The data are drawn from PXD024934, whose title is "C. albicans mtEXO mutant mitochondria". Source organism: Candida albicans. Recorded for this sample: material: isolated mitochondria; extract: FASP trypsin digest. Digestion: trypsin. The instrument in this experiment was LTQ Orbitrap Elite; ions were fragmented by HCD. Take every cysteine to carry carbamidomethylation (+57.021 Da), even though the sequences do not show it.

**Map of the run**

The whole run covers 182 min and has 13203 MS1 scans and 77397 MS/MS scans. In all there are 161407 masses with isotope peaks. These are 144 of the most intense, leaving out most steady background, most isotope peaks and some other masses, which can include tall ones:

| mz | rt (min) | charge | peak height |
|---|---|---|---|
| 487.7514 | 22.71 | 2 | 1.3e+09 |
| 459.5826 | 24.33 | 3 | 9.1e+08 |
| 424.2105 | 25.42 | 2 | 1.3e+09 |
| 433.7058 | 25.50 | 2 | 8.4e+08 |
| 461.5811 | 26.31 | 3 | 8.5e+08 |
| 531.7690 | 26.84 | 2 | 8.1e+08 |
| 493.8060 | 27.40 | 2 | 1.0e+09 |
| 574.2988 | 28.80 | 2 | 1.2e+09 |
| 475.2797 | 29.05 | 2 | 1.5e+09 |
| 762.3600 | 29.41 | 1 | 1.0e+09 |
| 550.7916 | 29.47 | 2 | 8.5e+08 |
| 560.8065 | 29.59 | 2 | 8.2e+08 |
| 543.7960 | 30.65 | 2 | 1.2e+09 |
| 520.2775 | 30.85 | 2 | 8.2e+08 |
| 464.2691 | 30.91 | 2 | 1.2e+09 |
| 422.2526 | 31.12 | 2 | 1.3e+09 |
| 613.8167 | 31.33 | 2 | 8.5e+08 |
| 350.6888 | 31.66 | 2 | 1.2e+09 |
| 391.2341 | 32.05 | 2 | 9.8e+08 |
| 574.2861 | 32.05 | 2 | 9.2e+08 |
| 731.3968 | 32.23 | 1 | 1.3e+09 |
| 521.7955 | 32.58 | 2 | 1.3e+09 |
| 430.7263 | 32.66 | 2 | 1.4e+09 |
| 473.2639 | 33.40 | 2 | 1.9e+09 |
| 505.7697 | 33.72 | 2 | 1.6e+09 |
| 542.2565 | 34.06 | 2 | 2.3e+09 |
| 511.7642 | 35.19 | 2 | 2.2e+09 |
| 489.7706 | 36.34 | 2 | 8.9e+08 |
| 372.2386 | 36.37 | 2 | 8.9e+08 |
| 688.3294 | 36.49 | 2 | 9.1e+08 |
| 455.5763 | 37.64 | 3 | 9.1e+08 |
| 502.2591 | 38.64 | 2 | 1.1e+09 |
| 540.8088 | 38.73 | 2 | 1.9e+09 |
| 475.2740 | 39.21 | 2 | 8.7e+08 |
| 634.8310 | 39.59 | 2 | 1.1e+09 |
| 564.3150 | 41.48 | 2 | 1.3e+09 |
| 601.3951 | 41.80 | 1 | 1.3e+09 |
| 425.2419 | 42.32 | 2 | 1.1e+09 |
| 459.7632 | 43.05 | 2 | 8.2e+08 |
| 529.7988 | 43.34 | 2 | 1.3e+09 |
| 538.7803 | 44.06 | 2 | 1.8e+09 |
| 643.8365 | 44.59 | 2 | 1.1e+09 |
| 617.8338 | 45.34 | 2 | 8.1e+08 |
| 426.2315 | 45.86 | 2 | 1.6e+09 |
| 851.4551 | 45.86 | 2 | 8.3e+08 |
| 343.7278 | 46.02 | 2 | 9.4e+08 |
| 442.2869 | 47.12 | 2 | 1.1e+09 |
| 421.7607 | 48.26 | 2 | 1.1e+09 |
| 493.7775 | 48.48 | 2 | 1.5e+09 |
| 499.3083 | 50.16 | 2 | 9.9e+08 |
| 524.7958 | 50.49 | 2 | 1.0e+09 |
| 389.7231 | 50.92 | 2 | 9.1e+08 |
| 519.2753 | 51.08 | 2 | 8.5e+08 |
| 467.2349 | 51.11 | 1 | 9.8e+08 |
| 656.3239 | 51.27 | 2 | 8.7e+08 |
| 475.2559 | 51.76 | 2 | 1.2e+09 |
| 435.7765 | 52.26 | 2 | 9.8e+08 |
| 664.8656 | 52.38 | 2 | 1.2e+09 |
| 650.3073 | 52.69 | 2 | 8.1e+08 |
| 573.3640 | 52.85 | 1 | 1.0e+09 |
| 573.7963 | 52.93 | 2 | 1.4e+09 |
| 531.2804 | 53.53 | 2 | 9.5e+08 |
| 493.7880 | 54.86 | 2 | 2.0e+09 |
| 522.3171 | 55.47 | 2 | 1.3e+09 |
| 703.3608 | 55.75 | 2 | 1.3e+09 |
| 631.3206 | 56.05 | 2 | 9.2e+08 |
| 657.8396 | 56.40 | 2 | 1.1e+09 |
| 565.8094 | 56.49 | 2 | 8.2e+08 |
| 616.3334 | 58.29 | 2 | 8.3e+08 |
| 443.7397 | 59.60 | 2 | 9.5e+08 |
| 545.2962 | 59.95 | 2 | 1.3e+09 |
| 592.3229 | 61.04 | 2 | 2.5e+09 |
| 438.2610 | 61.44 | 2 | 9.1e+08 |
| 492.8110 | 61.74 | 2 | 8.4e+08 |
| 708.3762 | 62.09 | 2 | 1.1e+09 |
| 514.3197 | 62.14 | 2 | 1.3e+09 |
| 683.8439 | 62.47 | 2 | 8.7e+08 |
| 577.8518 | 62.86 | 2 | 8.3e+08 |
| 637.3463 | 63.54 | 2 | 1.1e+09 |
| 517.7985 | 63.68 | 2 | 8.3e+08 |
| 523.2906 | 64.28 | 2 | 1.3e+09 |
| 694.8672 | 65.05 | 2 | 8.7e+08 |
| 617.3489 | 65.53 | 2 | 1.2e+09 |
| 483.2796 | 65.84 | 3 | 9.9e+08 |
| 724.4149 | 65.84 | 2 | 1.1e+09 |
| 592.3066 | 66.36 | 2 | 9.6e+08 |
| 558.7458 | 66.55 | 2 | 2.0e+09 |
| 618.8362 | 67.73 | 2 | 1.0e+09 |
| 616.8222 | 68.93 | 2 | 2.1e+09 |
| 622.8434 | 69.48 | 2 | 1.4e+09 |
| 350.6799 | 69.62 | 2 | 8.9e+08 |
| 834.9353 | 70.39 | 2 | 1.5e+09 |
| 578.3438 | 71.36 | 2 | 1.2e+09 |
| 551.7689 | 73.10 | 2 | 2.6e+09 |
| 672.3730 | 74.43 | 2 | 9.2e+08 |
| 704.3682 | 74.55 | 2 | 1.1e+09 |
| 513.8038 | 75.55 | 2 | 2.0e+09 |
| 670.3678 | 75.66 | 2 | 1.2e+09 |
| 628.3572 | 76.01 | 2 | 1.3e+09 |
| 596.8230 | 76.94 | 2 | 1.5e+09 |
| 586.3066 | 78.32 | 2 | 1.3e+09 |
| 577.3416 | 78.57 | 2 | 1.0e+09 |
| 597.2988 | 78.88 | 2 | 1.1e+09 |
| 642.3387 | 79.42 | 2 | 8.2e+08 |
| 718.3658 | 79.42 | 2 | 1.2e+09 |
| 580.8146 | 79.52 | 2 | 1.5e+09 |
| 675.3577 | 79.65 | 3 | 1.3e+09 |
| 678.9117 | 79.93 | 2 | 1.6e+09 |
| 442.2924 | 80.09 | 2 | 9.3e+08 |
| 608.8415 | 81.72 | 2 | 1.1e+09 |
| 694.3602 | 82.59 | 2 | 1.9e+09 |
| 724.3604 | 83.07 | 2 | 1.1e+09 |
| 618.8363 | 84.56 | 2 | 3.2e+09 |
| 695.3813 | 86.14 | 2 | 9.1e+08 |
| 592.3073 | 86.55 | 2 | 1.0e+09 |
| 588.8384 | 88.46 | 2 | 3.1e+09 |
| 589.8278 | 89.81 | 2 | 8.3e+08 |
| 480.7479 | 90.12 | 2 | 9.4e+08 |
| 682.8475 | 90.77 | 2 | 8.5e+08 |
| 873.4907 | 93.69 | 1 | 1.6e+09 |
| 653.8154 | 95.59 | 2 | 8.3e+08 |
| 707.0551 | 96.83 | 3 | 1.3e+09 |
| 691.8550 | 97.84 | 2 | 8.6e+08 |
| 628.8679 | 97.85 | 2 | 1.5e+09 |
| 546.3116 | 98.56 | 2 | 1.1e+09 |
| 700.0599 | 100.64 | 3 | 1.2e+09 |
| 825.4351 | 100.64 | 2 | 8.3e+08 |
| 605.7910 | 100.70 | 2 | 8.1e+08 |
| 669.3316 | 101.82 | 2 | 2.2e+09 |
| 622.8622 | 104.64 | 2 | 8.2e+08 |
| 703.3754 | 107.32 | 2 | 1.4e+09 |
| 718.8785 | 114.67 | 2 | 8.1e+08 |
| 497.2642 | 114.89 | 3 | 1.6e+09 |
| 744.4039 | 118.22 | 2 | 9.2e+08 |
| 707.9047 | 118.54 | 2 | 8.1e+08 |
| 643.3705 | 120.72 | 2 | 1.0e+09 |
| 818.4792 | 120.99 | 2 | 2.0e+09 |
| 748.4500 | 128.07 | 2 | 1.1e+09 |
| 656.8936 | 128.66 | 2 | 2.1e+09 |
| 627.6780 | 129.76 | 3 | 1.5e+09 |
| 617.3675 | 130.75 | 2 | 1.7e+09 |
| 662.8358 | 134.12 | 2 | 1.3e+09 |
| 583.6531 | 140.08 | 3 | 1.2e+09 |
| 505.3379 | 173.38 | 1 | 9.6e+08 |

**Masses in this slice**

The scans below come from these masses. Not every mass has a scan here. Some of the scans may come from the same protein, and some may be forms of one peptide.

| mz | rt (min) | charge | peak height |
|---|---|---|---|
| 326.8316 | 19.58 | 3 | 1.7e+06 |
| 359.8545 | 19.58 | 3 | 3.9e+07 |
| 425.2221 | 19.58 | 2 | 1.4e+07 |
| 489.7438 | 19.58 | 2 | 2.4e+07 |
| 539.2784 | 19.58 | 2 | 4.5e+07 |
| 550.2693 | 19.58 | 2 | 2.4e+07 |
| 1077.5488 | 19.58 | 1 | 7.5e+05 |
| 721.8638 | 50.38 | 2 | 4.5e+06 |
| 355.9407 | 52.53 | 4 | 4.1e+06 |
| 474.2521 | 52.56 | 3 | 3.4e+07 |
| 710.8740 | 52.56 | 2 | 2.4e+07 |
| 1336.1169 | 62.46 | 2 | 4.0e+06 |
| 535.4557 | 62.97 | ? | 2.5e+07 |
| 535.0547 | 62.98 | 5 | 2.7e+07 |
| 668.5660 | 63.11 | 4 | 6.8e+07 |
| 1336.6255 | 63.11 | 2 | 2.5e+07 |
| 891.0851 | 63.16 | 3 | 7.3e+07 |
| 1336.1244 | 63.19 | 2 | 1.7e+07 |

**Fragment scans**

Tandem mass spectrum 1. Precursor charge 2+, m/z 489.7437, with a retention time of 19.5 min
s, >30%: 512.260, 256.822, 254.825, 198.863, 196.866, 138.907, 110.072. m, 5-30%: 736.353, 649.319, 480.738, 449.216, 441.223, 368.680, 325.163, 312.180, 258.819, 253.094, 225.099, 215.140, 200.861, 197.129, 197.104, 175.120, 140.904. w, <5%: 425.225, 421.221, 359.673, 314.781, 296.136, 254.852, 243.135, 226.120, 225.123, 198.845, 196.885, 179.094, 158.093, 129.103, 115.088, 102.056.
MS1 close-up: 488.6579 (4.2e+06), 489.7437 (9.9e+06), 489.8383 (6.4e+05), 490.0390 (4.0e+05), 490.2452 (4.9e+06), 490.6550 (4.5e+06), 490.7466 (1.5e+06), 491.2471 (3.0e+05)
Putative peptide: ELSHAEHR, probability 99%
Interpreted peaks: [(102.056, "a1"), (110.072, "imm(H)"), (158.093, "y1-NH3"), (175.120, "y1"), (215.140, "a2"), (225.123, "b2-H2O"), (243.135, "b2"), (296.136, "internal SHA"), (312.180, "y2"), (325.163, "y5^2"), (359.673, "y6-H2O^2"), (368.680, "y6^2"), (425.225, "y7^2"), (441.223, "y3"), (449.216, "b4-H2O"), (480.738, "prec-H2O^2"), (512.260, "y4"), (649.319, "y5"), (736.353, "y6")]

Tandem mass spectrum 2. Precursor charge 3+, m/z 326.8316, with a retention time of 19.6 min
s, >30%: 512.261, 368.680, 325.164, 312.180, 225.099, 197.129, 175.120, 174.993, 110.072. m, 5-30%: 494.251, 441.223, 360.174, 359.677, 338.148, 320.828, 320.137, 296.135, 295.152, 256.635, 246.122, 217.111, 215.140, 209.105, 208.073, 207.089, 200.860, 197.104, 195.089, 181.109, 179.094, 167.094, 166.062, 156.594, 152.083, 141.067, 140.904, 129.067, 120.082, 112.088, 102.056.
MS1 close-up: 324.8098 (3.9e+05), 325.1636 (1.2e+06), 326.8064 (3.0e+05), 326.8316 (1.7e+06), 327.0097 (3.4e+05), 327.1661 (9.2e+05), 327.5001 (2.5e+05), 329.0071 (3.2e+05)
Same neutral mass as scan 1, in a different charge state and at about the same time. Shared peaks include that scan's y1, y2, y3, y4, y5^2 and y6^2.
Putative peptide: ELSHAEHR, probability 99%
Interpreted peaks: [(102.056, "a1"), (110.072, "imm(H)"), (112.088, "imm(R-NH3)"), (156.594, "y2^2"), (175.120, "y1"), (181.109, "internal HA-CO"), (197.104, "internal SH-CO"), (207.089, "internal SH-H2O"), (209.105, "internal HA"), (215.140, "a2"), (217.111, "y5^3"), (225.099, "internal SH"), (246.122, "y6^3"), (256.635, "y4^2"), (295.152, "y2-NH3"), (296.135, "internal SHA"), (312.180, "y2"), (320.137, "internal HAE-H2O"), (320.828, "prec-H2O^3"), (325.164, "y5^2"), (338.148, "internal HAE"), (359.677, "y6-H2O^2"), (368.680, "y6^2"), (441.223, "y3"), (494.251, "y4-H2O"), (512.261, "y4")]

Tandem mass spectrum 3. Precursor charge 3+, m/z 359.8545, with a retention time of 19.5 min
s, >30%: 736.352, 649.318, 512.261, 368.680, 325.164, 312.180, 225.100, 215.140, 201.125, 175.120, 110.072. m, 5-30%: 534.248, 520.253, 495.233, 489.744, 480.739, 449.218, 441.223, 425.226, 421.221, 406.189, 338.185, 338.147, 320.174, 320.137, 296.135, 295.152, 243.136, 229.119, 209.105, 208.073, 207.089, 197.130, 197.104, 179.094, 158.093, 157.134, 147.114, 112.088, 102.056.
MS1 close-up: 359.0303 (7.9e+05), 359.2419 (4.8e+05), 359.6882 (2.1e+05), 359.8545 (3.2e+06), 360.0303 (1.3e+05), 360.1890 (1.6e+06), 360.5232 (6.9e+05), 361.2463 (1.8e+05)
Against scan 2, the neutral mass is about 99.07 Da heavier. The two peak together, so the shorter may have broken off the longer in the ion source. Recurring here: that scan's y1, y2, y3, y4, y5^2 and y6^2.
Putative peptide: VELSHAEHR, probability 99%
Interpreted peaks: [(102.056, "imm(E)"), (110.072, "imm(H)"), (112.088, "imm(R-NH3)"), (158.093, "y1-NH3"), (175.120, "y1"), (197.104, "internal SH-CO"), (201.125, "a2"), (207.089, "internal SH-H2O"), (209.105, "internal HA"), (215.140, "internal EL-CO"), (225.100, "internal SH"), (229.119, "b2"), (243.136, "internal EL"), (295.152, "y2-NH3"), (296.135, "internal SHA"), (312.180, "y2"), (320.137, "internal HAE-H2O"), (320.174, "internal LSH-H2O"), (325.164, "y5^2"), (338.147, "internal HAE"), (338.185, "internal LSH"), (368.680, "y6^2"), (425.226, "y7^2"), (441.223, "y3"), (480.739, "y8-H2O^2"), (489.744, "y8^2"), (495.233, "y4-NH3"), (512.261, "y4"), (649.318, "y5"), (736.352, "y6")]

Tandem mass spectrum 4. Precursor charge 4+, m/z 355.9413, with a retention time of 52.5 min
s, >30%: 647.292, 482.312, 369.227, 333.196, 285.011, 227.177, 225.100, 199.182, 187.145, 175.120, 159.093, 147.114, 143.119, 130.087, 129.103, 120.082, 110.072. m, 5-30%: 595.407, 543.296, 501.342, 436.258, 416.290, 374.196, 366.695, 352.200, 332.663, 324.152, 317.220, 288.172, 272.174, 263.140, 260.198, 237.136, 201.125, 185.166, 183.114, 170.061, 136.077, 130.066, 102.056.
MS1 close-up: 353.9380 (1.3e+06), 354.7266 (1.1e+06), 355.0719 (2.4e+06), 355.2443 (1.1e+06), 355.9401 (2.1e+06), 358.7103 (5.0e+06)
Putative peptide: VHHSEGITNLWK, probability 90%
Interpreted peaks: [(102.056, "imm(E)"), (110.072, "imm(H)"), (129.103, "y1-H2O"), (130.087, "y1-NH3"), (147.114, "y1"), (159.093, "imm(W)"), (237.136, "b2"), (324.152, "b6^2"), (333.196, "y2"), (374.196, "b3"), (543.296, "y4-NH3"), (647.292, "b6")]

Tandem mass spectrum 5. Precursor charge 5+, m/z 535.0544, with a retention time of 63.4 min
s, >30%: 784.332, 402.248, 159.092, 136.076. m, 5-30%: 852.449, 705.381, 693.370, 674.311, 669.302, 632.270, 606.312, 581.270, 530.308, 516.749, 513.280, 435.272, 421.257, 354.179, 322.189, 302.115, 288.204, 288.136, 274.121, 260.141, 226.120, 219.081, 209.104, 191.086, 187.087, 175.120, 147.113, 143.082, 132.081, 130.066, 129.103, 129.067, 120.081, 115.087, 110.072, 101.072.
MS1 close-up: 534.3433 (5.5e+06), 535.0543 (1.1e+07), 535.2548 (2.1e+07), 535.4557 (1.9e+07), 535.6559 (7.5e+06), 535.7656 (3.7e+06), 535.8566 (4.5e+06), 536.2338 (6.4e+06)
Putative peptide: KHQAHLSDDEWPQQYDYQNIR, probability 90%
Interpreted peaks: [(101.072, "imm(Q)"), (110.072, "imm(H)"), (136.076, "imm(Y)"), (159.092, "imm(W)"), (175.120, "y1"), (209.104, "internal AH"), (226.120, "internal PQ"), (288.204, "y2"), (322.189, "internal AHL"), (354.179, "internal PQQ"), (402.248, "y3"), (513.280, "y4-NH3"), (516.749, "b9^2"), (530.308, "y4"), (581.270, "b10^2"), (632.270, "internal PQQYD"), (674.311, "b11^2"), (693.370, "y5")]

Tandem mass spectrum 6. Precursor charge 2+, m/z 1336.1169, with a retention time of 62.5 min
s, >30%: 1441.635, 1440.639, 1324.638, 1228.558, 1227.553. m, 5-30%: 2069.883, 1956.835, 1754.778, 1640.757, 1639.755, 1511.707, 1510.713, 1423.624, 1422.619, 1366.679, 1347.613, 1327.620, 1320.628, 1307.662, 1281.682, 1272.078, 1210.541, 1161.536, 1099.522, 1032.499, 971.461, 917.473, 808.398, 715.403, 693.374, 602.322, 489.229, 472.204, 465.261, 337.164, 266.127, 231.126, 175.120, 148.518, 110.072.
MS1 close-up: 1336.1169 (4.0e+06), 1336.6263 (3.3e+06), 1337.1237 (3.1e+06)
Putative peptide: KHQAHLSDDEWPQQYDYQNIR, probability 90%
Interpreted peaks: [(110.072, "imm(H)"), (175.120, "y1"), (266.127, "internal HQ"), (337.164, "internal HQA"), (465.261, "b4"), (602.322, "b5"), (693.374, "y5"), (715.403, "b6"), (808.398, "y6"), (917.473, "b8"), (971.461, "y7"), (1032.499, "b9"), (1099.522, "y8"), (1161.536, "b10"), (1210.541, "y9-NH3"), (1272.078, "y20^2"), (1324.638, "y10"), (1327.620, "prec-NH3^2"), (1347.613, "b11"), (1510.713, "y11"), (1511.707, "y11 iso1"), (1639.755, "y12"), (1640.757, "y12 iso1"), (1754.778, "y13"), (1956.835, "y15")]

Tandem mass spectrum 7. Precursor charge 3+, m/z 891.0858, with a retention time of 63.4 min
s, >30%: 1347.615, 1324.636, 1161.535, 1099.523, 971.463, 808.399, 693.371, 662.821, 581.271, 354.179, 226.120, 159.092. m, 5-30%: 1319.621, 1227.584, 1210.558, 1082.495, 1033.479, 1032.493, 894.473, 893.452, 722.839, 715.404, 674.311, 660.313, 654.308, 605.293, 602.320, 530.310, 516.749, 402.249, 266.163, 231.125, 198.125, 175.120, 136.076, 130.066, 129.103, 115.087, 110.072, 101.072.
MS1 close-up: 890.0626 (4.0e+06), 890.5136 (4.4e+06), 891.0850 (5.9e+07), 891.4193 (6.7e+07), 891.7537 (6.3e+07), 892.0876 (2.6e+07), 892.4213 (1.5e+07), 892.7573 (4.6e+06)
Same neutral mass as scan 5, in a different charge state and at about the same time. Shared peaks include scan 5's b9^2, b10^2, b11^2, y1, y3, y4 and y5.
Putative peptide: KHQAHLSDDEWPQQYDYQNIR, probability 99%
Interpreted peaks: [(101.072, "imm(Q)"), (110.072, "imm(H)"), (136.076, "imm(Y)"), (159.092, "imm(W)"), (175.120, "y1"), (198.125, "internal PQ-CO"), (226.120, "internal PQ"), (266.163, "b2"), (354.179, "internal PQQ"), (402.249, "y3"), (516.749, "b9^2"), (530.310, "y4"), (581.271, "b10^2"), (602.320, "b5"), (605.293, "y9-H2O^2"), (654.308, "y10-NH3^2"), (662.821, "y10^2"), (674.311, "b11^2"), (693.371, "y5"), (715.404, "b6"), (722.839, "b12^2"), (808.399, "y6"), (971.463, "y7"), (1032.493, "b9"), (1082.495, "y8-NH3"), (1099.523, "y8"), (1161.535, "b10"), (1210.558, "y9-NH3"), (1227.584, "y9"), (1319.621, "a11"), (1324.636, "y10"), (1347.615, "b11")]

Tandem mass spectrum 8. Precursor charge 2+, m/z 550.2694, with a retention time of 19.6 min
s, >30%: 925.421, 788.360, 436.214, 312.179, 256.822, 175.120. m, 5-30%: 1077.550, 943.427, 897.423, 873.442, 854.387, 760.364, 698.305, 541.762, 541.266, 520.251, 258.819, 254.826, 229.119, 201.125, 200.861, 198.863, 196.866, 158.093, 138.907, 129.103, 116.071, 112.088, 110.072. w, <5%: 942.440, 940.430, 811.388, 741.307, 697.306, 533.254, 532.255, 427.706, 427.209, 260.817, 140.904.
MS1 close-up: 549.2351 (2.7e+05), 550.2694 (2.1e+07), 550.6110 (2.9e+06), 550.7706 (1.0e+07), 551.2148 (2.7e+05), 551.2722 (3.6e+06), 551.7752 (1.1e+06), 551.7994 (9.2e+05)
Putative peptide: unknown

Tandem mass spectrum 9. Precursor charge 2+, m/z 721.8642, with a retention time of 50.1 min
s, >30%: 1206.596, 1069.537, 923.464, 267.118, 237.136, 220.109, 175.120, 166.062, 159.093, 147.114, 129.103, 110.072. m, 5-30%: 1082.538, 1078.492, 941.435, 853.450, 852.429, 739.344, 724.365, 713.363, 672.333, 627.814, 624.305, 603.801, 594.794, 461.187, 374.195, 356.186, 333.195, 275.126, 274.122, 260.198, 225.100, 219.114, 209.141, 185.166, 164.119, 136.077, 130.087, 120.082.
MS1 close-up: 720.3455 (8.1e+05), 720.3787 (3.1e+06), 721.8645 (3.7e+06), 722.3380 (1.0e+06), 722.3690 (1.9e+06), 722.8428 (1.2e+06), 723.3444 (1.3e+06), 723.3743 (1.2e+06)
Putative peptide: VHHSEGITNLWK + a sodium ion in place of a proton (+21.982 Da) (site open), probability 40%
Interpreted peaks: [(110.072, "imm(H)"), (129.103, "y1-H2O"), (130.087, "y1-NH3"), (147.114, "y1"), (159.093, "imm(W)"), (209.141, "a2"), (225.100, "internal HS"), (237.136, "b2"), (275.126, "internal HH"), (333.195, "y2"), (356.186, "b3-H2O"), (374.195, "b3"), (594.794, "y10-H2O^2"), (603.801, "y10^2"), (672.333, "y11^2"), (1069.537, "y9"), (1206.596, "y10")]

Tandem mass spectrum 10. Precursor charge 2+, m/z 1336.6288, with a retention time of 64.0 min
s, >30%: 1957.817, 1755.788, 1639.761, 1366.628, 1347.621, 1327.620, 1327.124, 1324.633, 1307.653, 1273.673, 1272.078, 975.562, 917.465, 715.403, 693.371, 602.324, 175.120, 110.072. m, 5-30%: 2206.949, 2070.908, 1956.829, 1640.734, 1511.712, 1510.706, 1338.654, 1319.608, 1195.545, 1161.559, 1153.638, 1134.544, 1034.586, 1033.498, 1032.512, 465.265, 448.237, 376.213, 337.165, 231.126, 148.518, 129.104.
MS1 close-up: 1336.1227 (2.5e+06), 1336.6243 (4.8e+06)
Putative peptide: KHQAHLSDDEWPQQYDYQNIR via the M+1 peak, probability 99%
Interpreted peaks: [(110.072, "imm(H)"), (175.120, "y1"), (337.165, "internal HQA"), (376.213, "b3-H2O"), (448.237, "b4-NH3"), (465.265, "b4"), (602.324, "b5"), (693.371, "y5"), (715.403, "b6"), (917.465, "b8"), (1272.078, "y20^2"), (1324.633, "y10"), (1327.124, "prec-H2O^2"), (1327.620, "prec-NH3^2"), (1347.621, "b11"), (1510.706, "y11"), (1511.712, "y11 iso1"), (1639.761, "y12"), (1956.829, "y15"), (1957.817, "y15 iso1")]

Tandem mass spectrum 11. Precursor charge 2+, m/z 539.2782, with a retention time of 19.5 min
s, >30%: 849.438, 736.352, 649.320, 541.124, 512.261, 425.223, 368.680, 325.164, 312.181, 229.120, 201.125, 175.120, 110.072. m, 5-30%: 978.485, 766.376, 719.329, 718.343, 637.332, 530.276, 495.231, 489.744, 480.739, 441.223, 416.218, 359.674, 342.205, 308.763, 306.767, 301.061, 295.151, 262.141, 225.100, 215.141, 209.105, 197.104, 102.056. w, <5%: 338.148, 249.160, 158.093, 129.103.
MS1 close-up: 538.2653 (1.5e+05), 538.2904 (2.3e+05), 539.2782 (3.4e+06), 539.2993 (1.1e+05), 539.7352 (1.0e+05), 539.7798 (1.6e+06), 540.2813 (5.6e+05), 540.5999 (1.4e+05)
Same neutral mass as scan 3, in a different charge state and at about the same time. Recurring here: that scan's y3, y4, y5, y5^2, y6, y6^2, y7^2 and y8^2.
Putative peptide: VELSHAEHR, probability 99%
Interpreted peaks: [(102.056, "imm(E)"), (110.072, "imm(H)"), (158.093, "y1-NH3"), (175.120, "y1"), (197.104, "internal SH-CO"), (201.125, "a2"), (209.105, "internal HA"), (225.100, "internal SH"), (229.120, "b2"), (295.151, "y2-NH3"), (312.181, "y2"), (325.164, "y5^2"), (338.148, "internal HAE"), (342.205, "b3"), (359.674, "y6-H2O^2"), (368.680, "y6^2"), (416.218, "y7-H2O^2"), (425.223, "y7^2"), (441.223, "y3"), (480.739, "y8-H2O^2"), (489.744, "y8^2"), (495.231, "y4-NH3"), (512.261, "y4"), (530.276, "prec-H2O^2"), (637.332, "b6"), (649.320, "y5"), (718.343, "y6-H2O"), (719.329, "y6-NH3"), (736.352, "y6"), (766.376, "b7"), (849.438, "y7"), (978.485, "y8")]

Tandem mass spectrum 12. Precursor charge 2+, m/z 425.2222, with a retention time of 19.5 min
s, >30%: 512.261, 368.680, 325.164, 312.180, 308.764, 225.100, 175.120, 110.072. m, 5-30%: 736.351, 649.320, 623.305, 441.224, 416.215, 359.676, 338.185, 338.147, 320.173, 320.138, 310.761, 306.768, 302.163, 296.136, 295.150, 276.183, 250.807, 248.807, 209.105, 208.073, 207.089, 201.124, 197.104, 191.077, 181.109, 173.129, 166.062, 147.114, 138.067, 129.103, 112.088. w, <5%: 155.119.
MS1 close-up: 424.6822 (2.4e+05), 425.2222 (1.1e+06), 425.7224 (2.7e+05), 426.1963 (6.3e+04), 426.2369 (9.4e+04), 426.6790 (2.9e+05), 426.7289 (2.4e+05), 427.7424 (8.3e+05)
Compared with scan 1, this peptide measures about 129.04 Da lighter. The two peak together, so the shorter may have broken off the longer in the ion source. The peaks in common include scan 1's y1, y2, y3, y4, y5, y5^2, y6 and y6^2.
Putative peptide: LSHAEHR, probability 99%
Interpreted peaks: [(110.072, "imm(H)"), (112.088, "imm(R-NH3)"), (173.129, "a2"), (175.120, "y1"), (181.109, "internal HA-CO"), (197.104, "internal SH-CO"), (201.124, "b2"), (207.089, "internal SH-H2O"), (209.105, "internal HA"), (225.100, "internal SH"), (295.150, "y2-NH3"), (296.136, "internal SHA"), (312.180, "y2"), (320.138, "internal HAE-H2O"), (320.173, "b3-H2O"), (325.164, "y5^2"), (338.147, "internal HAE"), (338.185, "b3"), (359.676, "y6-H2O^2"), (368.680, "y6^2"), (416.215, "prec-H2O^2"), (441.224, "y3"), (512.261, "y4"), (649.320, "y5"), (736.351, "y6")]

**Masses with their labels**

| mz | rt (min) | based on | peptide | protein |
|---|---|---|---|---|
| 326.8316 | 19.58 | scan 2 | ELSHAEHR | COX13 |
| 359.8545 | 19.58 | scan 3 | VELSHAEHR | COX13 |
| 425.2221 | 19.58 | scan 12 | LSHAEHR | COX13 |
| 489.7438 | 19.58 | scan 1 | ELSHAEHR | COX13 |
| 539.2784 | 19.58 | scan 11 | VELSHAEHR | COX13 |
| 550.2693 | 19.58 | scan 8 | unknown | - |
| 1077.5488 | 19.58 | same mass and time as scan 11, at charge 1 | VELSHAEHR | COX13 |
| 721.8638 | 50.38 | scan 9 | VHHSEGITNLWK, carrying a sodium ion in place of a proton (+21.982 Da) at an undetermined site (only a guess) | COX13, if the peptide is right |
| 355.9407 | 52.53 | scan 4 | VHHSEGITNLWK | COX13 |
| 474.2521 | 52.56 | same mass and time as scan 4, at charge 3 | VHHSEGITNLWK | COX13 |
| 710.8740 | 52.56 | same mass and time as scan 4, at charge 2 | VHHSEGITNLWK | COX13 |
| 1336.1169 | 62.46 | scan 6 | KHQAHLSDDEWPQQYDYQNIR | COX13 |
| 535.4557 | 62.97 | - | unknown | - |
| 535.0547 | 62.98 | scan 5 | KHQAHLSDDEWPQQYDYQNIR | COX13 |
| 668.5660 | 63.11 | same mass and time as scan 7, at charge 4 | KHQAHLSDDEWPQQYDYQNIR | COX13 |
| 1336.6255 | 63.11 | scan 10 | KHQAHLSDDEWPQQYDYQNIR via the M+1 peak | COX13 |
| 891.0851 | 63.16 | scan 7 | KHQAHLSDDEWPQQYDYQNIR | COX13 |
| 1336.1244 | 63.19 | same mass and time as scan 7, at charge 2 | KHQAHLSDDEWPQQYDYQNIR | COX13 |

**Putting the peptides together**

- Scans 1, 2, 3, 4, 5, 6, 7, 10, 11 and 12: 5 peptides of Cytochrome c oxidase subunit (COX13, Q5ALV9). These scans cover residues 47-58 and 79-108 of its 134 residues. Scan 9 may belong here too.